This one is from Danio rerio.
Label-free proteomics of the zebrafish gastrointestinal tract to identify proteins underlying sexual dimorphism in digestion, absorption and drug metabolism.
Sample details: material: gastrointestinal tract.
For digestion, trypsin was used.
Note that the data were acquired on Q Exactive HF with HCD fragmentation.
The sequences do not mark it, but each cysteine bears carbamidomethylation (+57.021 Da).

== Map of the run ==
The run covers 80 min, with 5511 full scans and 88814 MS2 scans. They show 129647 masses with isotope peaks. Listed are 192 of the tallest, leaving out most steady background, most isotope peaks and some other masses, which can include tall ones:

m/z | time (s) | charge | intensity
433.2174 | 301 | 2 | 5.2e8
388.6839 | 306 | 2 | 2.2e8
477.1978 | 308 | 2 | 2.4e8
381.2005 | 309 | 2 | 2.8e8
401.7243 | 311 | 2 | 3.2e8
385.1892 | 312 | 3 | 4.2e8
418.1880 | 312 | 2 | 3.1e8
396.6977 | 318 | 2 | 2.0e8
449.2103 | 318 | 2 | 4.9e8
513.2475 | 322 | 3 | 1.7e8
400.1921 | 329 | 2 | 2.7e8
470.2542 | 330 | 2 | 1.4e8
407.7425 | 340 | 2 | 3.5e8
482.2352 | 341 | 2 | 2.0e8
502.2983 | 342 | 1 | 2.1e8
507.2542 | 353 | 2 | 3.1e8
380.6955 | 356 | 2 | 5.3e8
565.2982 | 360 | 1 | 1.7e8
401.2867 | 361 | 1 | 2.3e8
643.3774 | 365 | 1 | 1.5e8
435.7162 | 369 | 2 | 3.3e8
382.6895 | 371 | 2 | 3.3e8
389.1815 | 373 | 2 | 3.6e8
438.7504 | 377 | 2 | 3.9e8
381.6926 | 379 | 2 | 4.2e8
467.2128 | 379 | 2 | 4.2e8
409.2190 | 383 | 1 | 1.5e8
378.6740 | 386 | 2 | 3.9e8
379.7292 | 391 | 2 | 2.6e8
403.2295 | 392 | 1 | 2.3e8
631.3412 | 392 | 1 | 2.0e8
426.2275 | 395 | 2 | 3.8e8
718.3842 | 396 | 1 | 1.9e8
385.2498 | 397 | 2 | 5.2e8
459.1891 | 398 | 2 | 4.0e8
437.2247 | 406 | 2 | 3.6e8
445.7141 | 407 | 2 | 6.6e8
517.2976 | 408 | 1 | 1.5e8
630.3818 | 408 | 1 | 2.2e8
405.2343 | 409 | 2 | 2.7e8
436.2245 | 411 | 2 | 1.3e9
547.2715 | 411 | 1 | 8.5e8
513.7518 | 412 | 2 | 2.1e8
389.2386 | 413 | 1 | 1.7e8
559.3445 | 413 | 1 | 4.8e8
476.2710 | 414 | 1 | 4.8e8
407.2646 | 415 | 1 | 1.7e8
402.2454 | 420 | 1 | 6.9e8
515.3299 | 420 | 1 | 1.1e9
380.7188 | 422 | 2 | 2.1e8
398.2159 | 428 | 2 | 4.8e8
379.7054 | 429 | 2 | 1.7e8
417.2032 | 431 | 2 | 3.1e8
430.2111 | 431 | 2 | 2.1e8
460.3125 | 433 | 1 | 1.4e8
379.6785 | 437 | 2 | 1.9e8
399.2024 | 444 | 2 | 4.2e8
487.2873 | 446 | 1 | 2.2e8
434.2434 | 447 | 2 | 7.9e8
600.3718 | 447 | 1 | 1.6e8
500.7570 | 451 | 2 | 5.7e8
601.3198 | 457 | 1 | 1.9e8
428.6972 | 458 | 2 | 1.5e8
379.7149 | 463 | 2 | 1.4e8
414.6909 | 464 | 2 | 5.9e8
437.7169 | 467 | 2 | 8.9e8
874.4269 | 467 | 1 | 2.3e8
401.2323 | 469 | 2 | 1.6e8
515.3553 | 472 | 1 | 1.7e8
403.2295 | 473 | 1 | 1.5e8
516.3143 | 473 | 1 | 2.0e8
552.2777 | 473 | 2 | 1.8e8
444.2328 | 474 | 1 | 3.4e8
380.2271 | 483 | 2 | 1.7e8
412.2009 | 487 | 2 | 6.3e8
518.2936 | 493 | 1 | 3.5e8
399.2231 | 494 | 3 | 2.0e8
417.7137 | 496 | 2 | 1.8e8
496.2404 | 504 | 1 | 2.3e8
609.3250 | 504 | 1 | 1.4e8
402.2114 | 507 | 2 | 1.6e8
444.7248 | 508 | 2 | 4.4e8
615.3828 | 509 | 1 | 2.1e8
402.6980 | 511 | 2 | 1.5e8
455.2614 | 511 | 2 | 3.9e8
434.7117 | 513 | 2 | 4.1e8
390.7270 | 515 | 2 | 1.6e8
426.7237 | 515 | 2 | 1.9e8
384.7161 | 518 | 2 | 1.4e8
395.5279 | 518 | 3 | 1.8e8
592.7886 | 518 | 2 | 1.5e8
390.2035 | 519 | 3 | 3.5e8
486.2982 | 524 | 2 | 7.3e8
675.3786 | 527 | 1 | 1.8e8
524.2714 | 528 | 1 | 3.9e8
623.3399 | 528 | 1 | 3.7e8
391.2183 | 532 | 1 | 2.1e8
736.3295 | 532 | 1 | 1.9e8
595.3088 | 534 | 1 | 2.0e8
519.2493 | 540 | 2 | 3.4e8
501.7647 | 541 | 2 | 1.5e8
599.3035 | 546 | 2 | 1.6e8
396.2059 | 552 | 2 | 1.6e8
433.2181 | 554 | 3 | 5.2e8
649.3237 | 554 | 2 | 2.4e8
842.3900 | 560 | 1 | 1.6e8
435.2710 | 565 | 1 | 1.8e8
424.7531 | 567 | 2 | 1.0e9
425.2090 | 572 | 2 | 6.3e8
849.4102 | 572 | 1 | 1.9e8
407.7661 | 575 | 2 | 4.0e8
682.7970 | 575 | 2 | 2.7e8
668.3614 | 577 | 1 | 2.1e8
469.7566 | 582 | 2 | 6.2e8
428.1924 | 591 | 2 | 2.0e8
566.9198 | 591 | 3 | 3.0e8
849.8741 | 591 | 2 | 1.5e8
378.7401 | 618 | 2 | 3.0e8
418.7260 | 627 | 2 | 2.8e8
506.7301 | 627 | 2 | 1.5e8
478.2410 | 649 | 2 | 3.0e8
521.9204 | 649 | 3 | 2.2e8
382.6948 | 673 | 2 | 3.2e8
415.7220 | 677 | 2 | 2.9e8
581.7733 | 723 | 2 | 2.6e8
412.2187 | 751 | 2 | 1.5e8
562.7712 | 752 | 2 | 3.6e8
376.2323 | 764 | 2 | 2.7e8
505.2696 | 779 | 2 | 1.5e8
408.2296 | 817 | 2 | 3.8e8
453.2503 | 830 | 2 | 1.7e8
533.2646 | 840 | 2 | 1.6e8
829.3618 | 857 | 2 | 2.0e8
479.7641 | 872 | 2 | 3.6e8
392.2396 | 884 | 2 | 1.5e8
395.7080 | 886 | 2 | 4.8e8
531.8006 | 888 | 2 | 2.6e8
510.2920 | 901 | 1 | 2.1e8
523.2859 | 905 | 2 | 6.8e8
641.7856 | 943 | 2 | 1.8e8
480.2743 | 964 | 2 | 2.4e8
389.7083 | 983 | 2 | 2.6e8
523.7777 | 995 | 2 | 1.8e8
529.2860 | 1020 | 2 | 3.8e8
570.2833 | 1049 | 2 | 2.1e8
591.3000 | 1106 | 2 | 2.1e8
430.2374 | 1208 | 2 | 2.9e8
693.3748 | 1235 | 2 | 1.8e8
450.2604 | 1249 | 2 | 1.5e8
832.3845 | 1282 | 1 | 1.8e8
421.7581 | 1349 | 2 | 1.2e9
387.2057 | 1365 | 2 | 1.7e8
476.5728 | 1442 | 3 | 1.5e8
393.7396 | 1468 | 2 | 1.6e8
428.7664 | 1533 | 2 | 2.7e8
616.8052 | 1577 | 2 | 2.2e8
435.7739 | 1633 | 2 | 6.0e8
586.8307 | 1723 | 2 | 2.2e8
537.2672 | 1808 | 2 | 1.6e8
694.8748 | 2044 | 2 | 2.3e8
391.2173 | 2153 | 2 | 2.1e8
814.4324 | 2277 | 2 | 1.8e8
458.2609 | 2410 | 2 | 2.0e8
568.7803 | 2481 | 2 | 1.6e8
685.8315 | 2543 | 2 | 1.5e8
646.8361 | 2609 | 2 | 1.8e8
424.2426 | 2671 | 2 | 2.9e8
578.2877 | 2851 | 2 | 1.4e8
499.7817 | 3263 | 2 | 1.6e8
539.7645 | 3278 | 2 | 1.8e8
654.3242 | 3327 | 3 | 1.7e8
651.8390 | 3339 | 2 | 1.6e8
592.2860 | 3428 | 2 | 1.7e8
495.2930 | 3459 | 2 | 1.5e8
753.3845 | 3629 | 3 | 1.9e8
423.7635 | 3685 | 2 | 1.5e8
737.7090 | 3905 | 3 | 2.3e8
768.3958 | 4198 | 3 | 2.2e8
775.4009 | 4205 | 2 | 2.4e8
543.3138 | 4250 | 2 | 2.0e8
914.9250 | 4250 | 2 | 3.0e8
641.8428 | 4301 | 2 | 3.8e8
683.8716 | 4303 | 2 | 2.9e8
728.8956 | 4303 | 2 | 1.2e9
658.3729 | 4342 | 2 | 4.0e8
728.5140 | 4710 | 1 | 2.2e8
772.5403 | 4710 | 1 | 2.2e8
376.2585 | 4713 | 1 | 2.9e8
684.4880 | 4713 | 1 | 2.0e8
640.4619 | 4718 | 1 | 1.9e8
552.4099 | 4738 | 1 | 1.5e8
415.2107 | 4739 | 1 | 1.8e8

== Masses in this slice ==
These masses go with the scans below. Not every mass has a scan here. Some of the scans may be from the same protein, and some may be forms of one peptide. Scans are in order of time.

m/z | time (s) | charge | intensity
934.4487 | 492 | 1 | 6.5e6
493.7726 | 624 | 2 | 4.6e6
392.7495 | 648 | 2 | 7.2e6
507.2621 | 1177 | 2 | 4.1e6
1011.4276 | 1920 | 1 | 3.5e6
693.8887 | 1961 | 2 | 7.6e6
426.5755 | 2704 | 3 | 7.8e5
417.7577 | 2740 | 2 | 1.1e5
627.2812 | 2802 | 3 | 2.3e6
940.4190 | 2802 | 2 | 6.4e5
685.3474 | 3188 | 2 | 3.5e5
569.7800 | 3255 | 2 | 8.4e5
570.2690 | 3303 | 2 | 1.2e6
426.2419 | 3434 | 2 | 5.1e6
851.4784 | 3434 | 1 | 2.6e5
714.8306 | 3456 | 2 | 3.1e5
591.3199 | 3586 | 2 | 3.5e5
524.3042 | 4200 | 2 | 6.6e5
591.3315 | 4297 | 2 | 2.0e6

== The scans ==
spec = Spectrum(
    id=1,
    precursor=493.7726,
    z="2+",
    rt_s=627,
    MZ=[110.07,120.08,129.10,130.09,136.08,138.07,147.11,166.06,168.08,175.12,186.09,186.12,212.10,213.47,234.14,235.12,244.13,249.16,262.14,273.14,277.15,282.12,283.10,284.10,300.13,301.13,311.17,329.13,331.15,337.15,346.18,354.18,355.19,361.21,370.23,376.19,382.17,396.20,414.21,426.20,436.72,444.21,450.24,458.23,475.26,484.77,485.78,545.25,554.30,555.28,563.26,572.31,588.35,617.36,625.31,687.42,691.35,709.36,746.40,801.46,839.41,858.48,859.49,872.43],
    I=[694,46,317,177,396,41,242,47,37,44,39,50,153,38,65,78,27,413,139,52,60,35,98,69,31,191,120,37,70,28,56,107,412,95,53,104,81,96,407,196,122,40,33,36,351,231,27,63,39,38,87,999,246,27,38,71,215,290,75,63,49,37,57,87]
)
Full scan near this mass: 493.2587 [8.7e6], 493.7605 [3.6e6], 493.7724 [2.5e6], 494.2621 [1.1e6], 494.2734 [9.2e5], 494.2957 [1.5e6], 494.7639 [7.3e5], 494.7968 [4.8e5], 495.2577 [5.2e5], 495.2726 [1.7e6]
Assignments:
168.08: b_2-H2O
175.12: y_1
186.09: b_2
282.12: b_3-H2O
283.10: b_3-NH3
300.13: b_3
376.19: y_3
382.17: b_4-NH3
475.26: y_4
484.77: prec-H2O²⁺
588.35: y_5
687.42: y_6
801.46: y_7
858.48: y_8
Proposed peptide: QGNVIVSNR (near certain)
From: Claudin (cldn15la, B8JLG4)

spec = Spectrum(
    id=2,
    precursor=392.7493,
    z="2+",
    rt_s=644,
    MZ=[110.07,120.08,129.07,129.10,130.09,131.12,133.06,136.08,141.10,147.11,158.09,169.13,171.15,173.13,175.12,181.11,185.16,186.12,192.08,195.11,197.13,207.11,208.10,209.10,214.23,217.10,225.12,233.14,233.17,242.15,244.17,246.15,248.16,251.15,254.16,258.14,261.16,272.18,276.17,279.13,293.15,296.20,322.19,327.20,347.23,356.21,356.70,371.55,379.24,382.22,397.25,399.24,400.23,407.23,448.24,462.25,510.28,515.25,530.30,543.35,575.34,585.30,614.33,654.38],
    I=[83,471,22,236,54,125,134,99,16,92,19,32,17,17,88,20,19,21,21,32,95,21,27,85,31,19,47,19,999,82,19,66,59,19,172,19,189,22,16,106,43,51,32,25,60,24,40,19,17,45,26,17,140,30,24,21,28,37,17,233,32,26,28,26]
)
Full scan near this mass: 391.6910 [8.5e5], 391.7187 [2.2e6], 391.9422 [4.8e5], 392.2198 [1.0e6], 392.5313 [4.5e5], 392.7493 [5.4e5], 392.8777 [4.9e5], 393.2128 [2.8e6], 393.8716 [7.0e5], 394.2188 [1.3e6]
Assignments:
129.10: y_1-H2O
130.09: y_1-NH3
147.11: y_1
225.12: b_2-NH3
242.15: b_2
248.16: y_2
272.18: y_5²⁺
327.20: y_6-H2O²⁺
347.23: y_3
543.35: y_5
654.38: y_6-NH3
Proposed peptide: LQPVVTK (toss-up)
From: Aminopeptidase-like 1 (npepl1, Q561T4), if the peptide is right

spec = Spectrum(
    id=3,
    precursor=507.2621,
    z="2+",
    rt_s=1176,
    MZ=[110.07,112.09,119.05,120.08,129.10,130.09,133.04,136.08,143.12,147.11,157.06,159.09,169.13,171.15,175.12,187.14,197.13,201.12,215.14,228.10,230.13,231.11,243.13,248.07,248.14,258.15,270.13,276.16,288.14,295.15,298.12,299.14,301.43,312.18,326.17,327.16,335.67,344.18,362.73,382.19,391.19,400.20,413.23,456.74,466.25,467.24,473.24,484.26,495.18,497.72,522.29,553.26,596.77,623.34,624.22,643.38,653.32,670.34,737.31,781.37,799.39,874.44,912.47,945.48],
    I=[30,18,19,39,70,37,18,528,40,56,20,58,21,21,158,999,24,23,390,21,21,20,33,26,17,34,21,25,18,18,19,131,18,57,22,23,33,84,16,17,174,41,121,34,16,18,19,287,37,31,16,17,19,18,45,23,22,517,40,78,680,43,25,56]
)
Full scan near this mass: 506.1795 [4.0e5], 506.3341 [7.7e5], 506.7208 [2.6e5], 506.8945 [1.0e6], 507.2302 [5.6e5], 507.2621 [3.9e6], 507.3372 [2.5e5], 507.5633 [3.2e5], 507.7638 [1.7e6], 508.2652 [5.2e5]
Assignments:
110.07: imm. H
112.09: imm. R-NH3
159.09: imm. W
175.12: y_1
187.14: a_2
197.13: b_2-H2O
215.14: b_2
243.13: internal LE
295.15: y_2-NH3
312.18: y_2
326.17: b_3-H2O
327.16: y_5-NH3²⁺
335.67: y_5²⁺
344.18: b_3
391.19: y_6-H2O²⁺
400.20: y_6²⁺
413.23: y_3
456.74: y_7²⁺
466.25: y_4-H2O
467.24: y_4-NH3
484.26: y_4
653.32: y_5-NH3
670.34: y_5
781.37: y_6-H2O
799.39: y_6
912.47: y_7
Proposed peptide: TLEWATHR (near certain)
From: Glycerol-3-phosphate acyltransferase 3-like (agpat9l, A3KGT9)
Likely co-fragmented peptide: YYSCAGGHTFVEK (3+, m/z 506.89): y_1 147.11, y_2 276.16, y_4 522.29, y_5 623.34, y_8 874.44, y_9 945.48

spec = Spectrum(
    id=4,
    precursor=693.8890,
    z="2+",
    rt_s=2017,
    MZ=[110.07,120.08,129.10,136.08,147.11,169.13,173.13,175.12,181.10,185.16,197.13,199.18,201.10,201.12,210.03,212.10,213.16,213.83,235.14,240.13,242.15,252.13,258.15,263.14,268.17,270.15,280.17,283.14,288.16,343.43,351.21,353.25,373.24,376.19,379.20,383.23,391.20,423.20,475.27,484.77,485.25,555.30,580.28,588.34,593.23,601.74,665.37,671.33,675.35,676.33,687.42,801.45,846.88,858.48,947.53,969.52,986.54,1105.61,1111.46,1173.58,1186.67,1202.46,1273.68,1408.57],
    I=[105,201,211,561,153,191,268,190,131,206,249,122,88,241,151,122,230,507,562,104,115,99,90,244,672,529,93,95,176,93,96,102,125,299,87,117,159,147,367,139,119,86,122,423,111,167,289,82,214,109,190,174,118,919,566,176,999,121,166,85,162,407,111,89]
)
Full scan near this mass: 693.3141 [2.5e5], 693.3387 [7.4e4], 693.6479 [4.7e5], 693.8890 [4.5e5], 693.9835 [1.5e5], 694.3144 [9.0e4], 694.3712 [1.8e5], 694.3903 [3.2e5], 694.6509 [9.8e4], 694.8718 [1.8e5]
Relative to scan 1, this peptide measures about 400.23 Da heavier. Recurring here: that scan's y_1, y_3, y_4, y_5, y_6, y_7 and y_8.
Assignments:
173.13: a_2
175.12: y_1
201.12: b_2
270.15: b_3-H2O
288.16: b_3
376.19: y_3
383.23: b_4-H2O
475.27: y_4
484.77: y_9-H2O²⁺
485.25: y_9-NH3²⁺
588.34: y_5
687.42: y_6
801.45: y_7
858.48: y_8
969.52: y_9-NH3
986.54: y_9
1186.67: y_11
1273.68: y_12
Proposed peptide: ISSIQGNVIVSNR (near certain)
From: Claudin (cldn15la, B8JLG4)

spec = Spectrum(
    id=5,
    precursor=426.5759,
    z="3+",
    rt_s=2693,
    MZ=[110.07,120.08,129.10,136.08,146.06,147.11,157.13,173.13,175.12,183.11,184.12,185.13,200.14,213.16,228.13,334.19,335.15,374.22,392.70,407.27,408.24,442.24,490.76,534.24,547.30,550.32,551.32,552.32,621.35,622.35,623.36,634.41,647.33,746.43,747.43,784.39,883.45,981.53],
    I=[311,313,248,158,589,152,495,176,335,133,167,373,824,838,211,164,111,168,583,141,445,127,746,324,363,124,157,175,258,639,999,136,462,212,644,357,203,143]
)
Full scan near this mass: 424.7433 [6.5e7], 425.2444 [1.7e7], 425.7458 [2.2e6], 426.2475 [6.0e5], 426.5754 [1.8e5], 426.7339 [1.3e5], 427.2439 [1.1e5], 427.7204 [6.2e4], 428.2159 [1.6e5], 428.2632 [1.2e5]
Assignments:
110.07: imm. H
157.13: a_2
175.12: y_1
185.13: b_2
334.19: internal PVH
335.15: y_2
392.70: y_6²⁺
490.76: y_8²⁺
534.24: y_4
547.30: y_9²⁺
647.33: y_5
784.39: y_6
883.45: y_7
Proposed peptide: LALPVHIQACR (near certain)
From: Claudin (cldn15la, B8JLG4)

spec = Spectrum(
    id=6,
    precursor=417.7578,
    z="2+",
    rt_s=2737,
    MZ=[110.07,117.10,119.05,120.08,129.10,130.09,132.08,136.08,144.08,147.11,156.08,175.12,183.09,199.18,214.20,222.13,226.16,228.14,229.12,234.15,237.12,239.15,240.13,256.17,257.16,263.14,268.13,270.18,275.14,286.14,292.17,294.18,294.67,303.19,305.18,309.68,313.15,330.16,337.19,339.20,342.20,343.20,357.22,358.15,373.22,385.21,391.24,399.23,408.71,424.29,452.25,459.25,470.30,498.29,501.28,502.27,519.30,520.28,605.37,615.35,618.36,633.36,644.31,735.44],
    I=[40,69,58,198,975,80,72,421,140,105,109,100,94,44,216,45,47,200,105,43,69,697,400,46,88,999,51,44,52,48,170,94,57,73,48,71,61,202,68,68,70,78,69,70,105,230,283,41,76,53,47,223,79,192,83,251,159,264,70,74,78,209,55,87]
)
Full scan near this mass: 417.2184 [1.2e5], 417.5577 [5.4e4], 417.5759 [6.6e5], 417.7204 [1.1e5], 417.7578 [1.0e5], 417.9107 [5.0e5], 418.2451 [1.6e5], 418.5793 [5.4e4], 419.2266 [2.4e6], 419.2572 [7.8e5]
Assignments:
120.08: imm. F
129.10: a_2
130.09: y_1-NH3
147.11: y_1
234.15: y_2
270.18: b_3
305.18: y_3
452.25: y_4
735.44: y_7
Proposed peptide: VGLLFASK (very likely)
From: Slc18a2 protein (slc18a2, Q5CZP4)

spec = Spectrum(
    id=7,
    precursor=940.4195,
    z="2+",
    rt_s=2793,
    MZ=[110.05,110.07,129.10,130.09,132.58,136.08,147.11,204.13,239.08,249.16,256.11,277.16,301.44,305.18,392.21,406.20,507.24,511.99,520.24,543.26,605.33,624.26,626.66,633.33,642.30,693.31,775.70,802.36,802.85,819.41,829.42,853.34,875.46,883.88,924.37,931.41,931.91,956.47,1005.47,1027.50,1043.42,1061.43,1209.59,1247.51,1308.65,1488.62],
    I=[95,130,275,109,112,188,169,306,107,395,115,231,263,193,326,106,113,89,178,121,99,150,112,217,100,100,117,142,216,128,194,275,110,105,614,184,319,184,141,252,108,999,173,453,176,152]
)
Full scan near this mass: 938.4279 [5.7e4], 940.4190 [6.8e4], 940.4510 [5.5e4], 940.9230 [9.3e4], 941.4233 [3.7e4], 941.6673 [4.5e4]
Assignments:
110.07: imm. H
129.10: y_1-H2O
130.09: y_1-NH3
136.08: imm. Y
147.11: y_1
204.13: y_2
249.16: a_2
277.16: b_2
305.18: y_3
392.21: y_4
406.20: b_3
507.24: y_5
520.24: b_4
543.26: internal ENLW
605.33: a_5
624.26: y_11²⁺
633.33: b_5
693.31: y_7
802.36: y_14²⁺
819.41: b_6
853.34: y_8
883.88: y_15²⁺
924.37: y_9
931.41: prec-H2O²⁺
931.91: prec-NH3²⁺
956.47: b_7
1027.50: b_8
1043.42: y_10-H2O
1061.43: y_10
1247.51: y_11
1488.62: b_12
Proposed peptide: LYENLWHACGEDSTGK (near certain)
From: Claudin (cldn15la, B8JLG4)

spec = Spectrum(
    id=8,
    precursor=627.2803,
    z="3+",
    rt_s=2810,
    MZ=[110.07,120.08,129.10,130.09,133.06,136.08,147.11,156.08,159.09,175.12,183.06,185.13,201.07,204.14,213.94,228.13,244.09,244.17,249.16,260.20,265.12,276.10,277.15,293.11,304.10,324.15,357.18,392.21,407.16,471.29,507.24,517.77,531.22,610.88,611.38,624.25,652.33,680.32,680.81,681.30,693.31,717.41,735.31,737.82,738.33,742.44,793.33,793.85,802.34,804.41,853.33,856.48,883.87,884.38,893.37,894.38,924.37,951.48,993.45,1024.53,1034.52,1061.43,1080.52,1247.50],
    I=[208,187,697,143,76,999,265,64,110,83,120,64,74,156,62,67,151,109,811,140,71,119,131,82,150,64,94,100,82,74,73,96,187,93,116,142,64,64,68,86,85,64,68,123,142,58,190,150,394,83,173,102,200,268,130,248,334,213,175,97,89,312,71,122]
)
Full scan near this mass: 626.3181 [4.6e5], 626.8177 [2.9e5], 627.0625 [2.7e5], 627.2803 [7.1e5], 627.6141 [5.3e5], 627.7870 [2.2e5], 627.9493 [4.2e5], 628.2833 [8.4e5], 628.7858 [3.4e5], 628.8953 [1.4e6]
The same neutral mass as scan 7, in a different charge state and at about the same time. Shared peaks include scan 7's y_7, y_8, y_9, y_10, y_11, y_11²⁺, y_14²⁺ and y_15²⁺.
Assignments:
110.07: imm. H
129.10: y_1-H2O
130.09: y_1-NH3
136.08: imm. Y
147.11: y_1
159.09: imm. W
204.14: y_2
228.13: internal NL
244.09: internal EN
249.16: a_2
265.12: internal YE-CO
277.15: b_2
293.11: internal YE
324.15: internal WH
357.18: internal ENL
392.21: y_4
407.16: internal YEN
507.24: y_5
531.22: y_10²⁺
624.25: y_11²⁺
680.81: y_12²⁺
681.30: y_12²⁺ M+1
693.31: y_7
737.82: y_13²⁺
738.33: y_13²⁺ M+1
793.33: y_14-H2O²⁺
802.34: y_14²⁺
853.33: y_8
883.87: y_15²⁺
884.38: y_15²⁺ M+1
924.37: y_9
1061.43: y_10
1247.50: y_11
Proposed peptide: LYENLWHACGEDSTGK (near certain)
From: Claudin (cldn15la, B8JLG4)

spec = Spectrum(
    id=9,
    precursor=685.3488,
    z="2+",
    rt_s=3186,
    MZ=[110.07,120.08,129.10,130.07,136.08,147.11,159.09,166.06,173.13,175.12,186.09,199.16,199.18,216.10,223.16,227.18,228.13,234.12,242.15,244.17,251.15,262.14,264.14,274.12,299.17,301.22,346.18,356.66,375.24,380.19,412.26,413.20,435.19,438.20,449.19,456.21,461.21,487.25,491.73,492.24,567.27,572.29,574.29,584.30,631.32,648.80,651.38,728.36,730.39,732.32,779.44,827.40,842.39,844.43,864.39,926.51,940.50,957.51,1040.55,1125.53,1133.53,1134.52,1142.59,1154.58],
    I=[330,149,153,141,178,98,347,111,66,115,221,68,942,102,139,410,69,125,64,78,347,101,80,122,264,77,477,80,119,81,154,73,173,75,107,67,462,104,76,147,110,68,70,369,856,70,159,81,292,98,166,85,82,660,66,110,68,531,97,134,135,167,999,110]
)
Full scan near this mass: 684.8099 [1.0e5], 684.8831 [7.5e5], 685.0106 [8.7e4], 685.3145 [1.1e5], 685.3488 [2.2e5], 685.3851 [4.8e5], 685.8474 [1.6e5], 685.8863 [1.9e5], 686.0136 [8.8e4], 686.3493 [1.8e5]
Assignments:
120.08: imm. F
136.08: imm. Y
175.12: y_1
216.10: b_2
375.24: y_3
651.38: y_5
779.44: y_6
926.51: y_7
1040.55: y_8
1154.58: y_9
Proposed peptide: TNNNFQYISLR (very likely)
From: Glycerol-3-phosphate acyltransferase 3-like (agpat9l, A3KGT9)

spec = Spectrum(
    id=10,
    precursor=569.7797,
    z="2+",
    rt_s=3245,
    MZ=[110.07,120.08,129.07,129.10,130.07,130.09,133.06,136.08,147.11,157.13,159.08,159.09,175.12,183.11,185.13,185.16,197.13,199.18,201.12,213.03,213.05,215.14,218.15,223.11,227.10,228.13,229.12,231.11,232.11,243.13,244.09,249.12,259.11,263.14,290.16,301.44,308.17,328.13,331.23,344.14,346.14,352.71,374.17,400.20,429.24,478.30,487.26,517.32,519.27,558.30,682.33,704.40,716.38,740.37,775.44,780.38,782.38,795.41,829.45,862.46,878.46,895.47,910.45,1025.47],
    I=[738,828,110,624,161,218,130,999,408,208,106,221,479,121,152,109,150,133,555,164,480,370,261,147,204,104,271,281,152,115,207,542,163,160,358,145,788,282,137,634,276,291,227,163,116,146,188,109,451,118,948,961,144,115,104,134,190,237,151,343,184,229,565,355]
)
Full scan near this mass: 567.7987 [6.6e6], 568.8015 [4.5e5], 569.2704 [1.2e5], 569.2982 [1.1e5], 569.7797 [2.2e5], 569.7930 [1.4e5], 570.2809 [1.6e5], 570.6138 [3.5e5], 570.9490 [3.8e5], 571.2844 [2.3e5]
Assignments:
136.08: imm. Y
159.09: imm. W
175.12: y_1
201.12: a_2
229.12: b_2
344.14: b_3
519.27: y_4
682.33: y_5
795.41: y_6
910.45: y_7
1025.47: y_8
Proposed peptide: LDDLYGTWR (near certain)
From: Ribosomal protein L4 (rpl4, Q7ZW95)

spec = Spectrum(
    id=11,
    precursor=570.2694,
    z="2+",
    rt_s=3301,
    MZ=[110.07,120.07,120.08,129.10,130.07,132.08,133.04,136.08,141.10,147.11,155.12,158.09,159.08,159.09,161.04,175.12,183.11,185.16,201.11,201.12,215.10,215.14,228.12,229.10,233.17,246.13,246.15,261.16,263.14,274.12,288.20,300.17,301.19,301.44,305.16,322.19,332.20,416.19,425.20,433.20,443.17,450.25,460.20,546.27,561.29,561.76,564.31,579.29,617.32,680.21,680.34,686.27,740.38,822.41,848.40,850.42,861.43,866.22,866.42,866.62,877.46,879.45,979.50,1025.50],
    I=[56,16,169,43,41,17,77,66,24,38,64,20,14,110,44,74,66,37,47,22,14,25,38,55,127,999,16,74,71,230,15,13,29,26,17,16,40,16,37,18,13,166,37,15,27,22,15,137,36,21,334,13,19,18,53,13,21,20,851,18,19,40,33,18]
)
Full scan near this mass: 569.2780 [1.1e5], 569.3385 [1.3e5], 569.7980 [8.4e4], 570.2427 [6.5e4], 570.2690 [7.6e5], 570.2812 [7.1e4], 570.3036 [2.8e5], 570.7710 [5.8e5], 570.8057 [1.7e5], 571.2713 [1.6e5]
Assignments:
120.08: imm. F
133.04: a_1
158.09: y_1-NH3
159.09: imm. W
175.12: y_1
246.13: a_2
274.12: b_2
300.17: internal IW
305.16: y_2-NH3
322.19: y_2
425.20: y_7-NH3²⁺
450.25: y_4
460.20: b_3
561.76: prec-NH3²⁺
579.29: y_5
680.34: y_6
848.40: y_7-H2O
866.42: y_7
979.50: y_8
Proposed peptide: CIWTEGAFR (near certain)
From: Ribosomal protein L4 (rpl4, Q7ZW95)

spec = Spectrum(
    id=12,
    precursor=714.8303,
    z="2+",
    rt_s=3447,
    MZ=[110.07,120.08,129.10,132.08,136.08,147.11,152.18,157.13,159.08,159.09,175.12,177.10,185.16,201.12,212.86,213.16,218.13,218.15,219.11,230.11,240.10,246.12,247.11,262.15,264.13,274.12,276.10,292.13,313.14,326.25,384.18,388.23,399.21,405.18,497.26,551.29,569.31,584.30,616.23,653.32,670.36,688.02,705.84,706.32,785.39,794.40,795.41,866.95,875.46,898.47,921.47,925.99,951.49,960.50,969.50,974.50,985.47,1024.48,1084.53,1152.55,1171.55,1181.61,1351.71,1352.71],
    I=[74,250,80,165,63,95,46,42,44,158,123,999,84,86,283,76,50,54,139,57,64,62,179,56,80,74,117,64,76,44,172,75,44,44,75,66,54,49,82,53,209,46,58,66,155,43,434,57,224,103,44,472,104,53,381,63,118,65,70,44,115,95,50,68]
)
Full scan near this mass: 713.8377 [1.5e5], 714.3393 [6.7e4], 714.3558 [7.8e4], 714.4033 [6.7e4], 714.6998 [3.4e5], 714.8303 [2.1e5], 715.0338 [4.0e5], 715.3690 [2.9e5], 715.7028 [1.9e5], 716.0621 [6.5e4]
Assignments:
120.08: imm. F
136.08: imm. Y
175.12: y_1
230.11: a_2
240.10: b_2-H2O
388.23: y_4
405.18: b_3
551.29: y_5
616.23: b_5-H2O
705.84: prec-H2O²⁺
706.32: prec-NH3²⁺
795.41: y_7
1024.48: y_9
1171.55: y_10
Proposed peptide: QEFNDPFYGGVR (near certain)
From: Claudin (cldn15la, B8JLG4)

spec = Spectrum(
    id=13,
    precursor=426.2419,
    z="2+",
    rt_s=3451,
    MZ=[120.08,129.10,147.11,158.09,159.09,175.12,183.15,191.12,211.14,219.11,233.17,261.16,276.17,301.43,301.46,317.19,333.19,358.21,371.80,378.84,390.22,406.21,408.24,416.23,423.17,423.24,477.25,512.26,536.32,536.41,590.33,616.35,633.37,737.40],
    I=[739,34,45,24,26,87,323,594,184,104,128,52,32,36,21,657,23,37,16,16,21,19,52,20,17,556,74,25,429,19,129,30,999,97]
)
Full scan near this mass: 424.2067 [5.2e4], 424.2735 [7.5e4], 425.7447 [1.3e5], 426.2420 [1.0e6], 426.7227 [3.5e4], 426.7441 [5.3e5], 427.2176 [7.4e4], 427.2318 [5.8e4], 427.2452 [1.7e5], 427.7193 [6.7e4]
Assignments:
120.08: imm. F
158.09: y_1-NH3
175.12: y_1
183.15: internal PL-CO
191.12: a_2
211.14: internal PL
219.11: b_2
233.17: internal LF-CO
261.16: internal LF
276.17: y_2
317.19: y_5²⁺
358.21: internal FPL
406.21: y_3-NH3
423.24: y_3
536.32: y_4
616.35: y_5-NH3
633.37: y_5
Proposed peptide: AFPLFTR (near certain)
From: Aminopeptidase-like 1 (npepl1, Q561T4)

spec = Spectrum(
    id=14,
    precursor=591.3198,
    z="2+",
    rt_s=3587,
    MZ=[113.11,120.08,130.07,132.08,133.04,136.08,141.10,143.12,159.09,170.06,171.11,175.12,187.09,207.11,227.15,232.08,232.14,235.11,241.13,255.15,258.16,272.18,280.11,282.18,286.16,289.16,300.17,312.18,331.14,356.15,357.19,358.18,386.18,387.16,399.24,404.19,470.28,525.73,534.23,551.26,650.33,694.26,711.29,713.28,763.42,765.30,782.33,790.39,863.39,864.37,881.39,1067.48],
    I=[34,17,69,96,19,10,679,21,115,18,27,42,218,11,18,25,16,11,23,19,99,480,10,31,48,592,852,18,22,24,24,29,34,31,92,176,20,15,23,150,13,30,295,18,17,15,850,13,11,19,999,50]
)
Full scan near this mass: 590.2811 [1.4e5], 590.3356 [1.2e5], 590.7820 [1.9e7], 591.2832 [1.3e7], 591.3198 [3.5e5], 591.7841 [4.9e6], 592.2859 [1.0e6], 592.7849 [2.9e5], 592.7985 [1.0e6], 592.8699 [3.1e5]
Assignments:
120.08: imm. F
175.12: y_1
289.16: y_2
386.18: y_3-H2O
387.16: y_3-NH3
404.19: y_3
763.42: y_6
Proposed peptide: AFSLVFIDNR (long shot)
From: Leucine-rich glioma-inactivated protein 1 (lgi1a, Q2HPG2), if the peptide is right

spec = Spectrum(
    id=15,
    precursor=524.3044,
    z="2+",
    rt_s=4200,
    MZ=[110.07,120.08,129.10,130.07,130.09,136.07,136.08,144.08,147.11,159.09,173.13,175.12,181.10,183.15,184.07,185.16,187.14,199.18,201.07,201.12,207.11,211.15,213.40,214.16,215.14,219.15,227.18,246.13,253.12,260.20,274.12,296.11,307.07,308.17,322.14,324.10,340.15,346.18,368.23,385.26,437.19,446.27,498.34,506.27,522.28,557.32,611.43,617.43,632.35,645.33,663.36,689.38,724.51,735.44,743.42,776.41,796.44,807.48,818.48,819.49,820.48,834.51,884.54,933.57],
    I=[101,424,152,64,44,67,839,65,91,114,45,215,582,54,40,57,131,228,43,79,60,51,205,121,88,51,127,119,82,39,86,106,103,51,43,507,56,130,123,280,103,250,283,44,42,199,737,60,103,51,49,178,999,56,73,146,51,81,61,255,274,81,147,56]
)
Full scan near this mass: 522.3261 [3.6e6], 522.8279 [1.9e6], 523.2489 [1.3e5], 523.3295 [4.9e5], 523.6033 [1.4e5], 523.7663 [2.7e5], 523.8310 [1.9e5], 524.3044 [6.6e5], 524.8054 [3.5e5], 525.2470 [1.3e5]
Assignments:
136.08: imm. Y
175.12: y_1
183.15: internal LP-CO
199.18: internal IL-CO
211.15: internal LP
227.18: internal IL
246.13: internal CI-CO
274.12: internal CI
296.11: a_2
324.10: b_2
368.23: y_3-NH3
385.26: y_3
437.19: b_3
498.34: y_4
611.43: y_5
663.36: b_5
724.51: y_6
884.54: y_7
Proposed peptide: YCILLPLR (near certain)
From: Glycerol-3-phosphate acyltransferase 3-like (agpat9l, A3KGT9)

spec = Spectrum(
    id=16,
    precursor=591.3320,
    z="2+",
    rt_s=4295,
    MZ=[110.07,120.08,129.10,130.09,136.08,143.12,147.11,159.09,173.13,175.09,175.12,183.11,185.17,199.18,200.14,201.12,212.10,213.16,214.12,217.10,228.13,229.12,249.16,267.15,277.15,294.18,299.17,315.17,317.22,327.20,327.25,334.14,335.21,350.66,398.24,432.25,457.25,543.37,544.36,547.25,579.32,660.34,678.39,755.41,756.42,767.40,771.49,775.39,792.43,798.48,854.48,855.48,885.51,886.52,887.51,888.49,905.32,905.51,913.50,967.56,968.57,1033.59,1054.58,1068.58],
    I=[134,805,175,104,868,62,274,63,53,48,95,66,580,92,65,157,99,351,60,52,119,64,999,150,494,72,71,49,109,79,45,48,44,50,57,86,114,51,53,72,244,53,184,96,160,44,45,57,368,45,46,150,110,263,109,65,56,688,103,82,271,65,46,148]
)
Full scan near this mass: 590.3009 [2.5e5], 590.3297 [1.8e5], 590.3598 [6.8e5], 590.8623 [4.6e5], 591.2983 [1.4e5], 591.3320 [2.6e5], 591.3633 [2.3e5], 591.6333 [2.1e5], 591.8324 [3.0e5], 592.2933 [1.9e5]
Assignments:
120.08: imm. F
129.10: y_1-H2O
130.09: y_1-NH3
136.08: imm. Y
147.11: y_1
200.14: internal LN-CO
214.12: internal NV
228.13: internal LN
249.16: a_2
277.15: b_2
317.22: y_3
327.20: internal LNV
334.14: internal FDA
432.25: y_4
579.32: y_5
678.39: y_6
775.39: y_7-NH3
792.43: y_7
887.51: y_8-H2O
888.49: y_8-NH3
905.51: y_8
1068.58: y_9
Proposed peptide: LYLNVFDAVK (near certain)
From: UDP glucuronosyltransferase 5 family, polypeptide C2 (ugt5c2, Q0P492)

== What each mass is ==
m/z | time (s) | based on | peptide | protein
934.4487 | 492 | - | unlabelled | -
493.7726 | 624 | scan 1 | QGNVIVSNR | cldn15la
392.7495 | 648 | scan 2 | LQPVVTK (uncertain) | npepl1, if the peptide is right
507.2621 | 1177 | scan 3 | TLEWATHR | agpat9l
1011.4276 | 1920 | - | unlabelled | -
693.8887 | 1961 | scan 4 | ISSIQGNVIVSNR | cldn15la
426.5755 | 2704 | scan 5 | LALPVHIQACR | cldn15la
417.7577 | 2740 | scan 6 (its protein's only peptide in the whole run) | VGLLFASK | slc18a2 (rests on one peptide)
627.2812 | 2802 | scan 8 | LYENLWHACGEDSTGK | cldn15la
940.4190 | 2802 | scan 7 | LYENLWHACGEDSTGK | cldn15la
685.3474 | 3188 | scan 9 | TNNNFQYISLR | agpat9l
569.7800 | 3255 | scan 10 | LDDLYGTWR | rpl4
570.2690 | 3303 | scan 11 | CIWTEGAFR | rpl4
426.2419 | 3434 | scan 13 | AFPLFTR | npepl1
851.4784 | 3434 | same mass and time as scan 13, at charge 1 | AFPLFTR | npepl1
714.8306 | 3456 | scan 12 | QEFNDPFYGGVR | cldn15la
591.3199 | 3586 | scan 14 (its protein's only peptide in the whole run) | AFSLVFIDNR (only a guess) | lgi1a, if the peptide is right (rests on one peptide)
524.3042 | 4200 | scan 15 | YCILLPLR | agpat9l
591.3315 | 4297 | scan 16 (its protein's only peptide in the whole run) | LYLNVFDAVK | ugt5c2 (rests on one peptide)

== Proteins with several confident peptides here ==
- Scans 1, 4, 5, 7, 8 and 12: 5 peptides of Claudin (cldn15la, B8JLG4). These scans cover residues 31-59, 69-79 and 144-155 of its 219 residues.
- Scans 3, 9 and 15: 3 peptides of Glycerol-3-phosphate acyltransferase 3-like (agpat9l, A3KGT9). These scans cover residues 46-53, 139-149 and 162-169 of its 443 residues.
- Scans 10 and 11: 2 peptides of Ribosomal protein L4 (rpl4, Q7ZW95). These scans cover residues 250-258 and 260-268 of its 375 residues.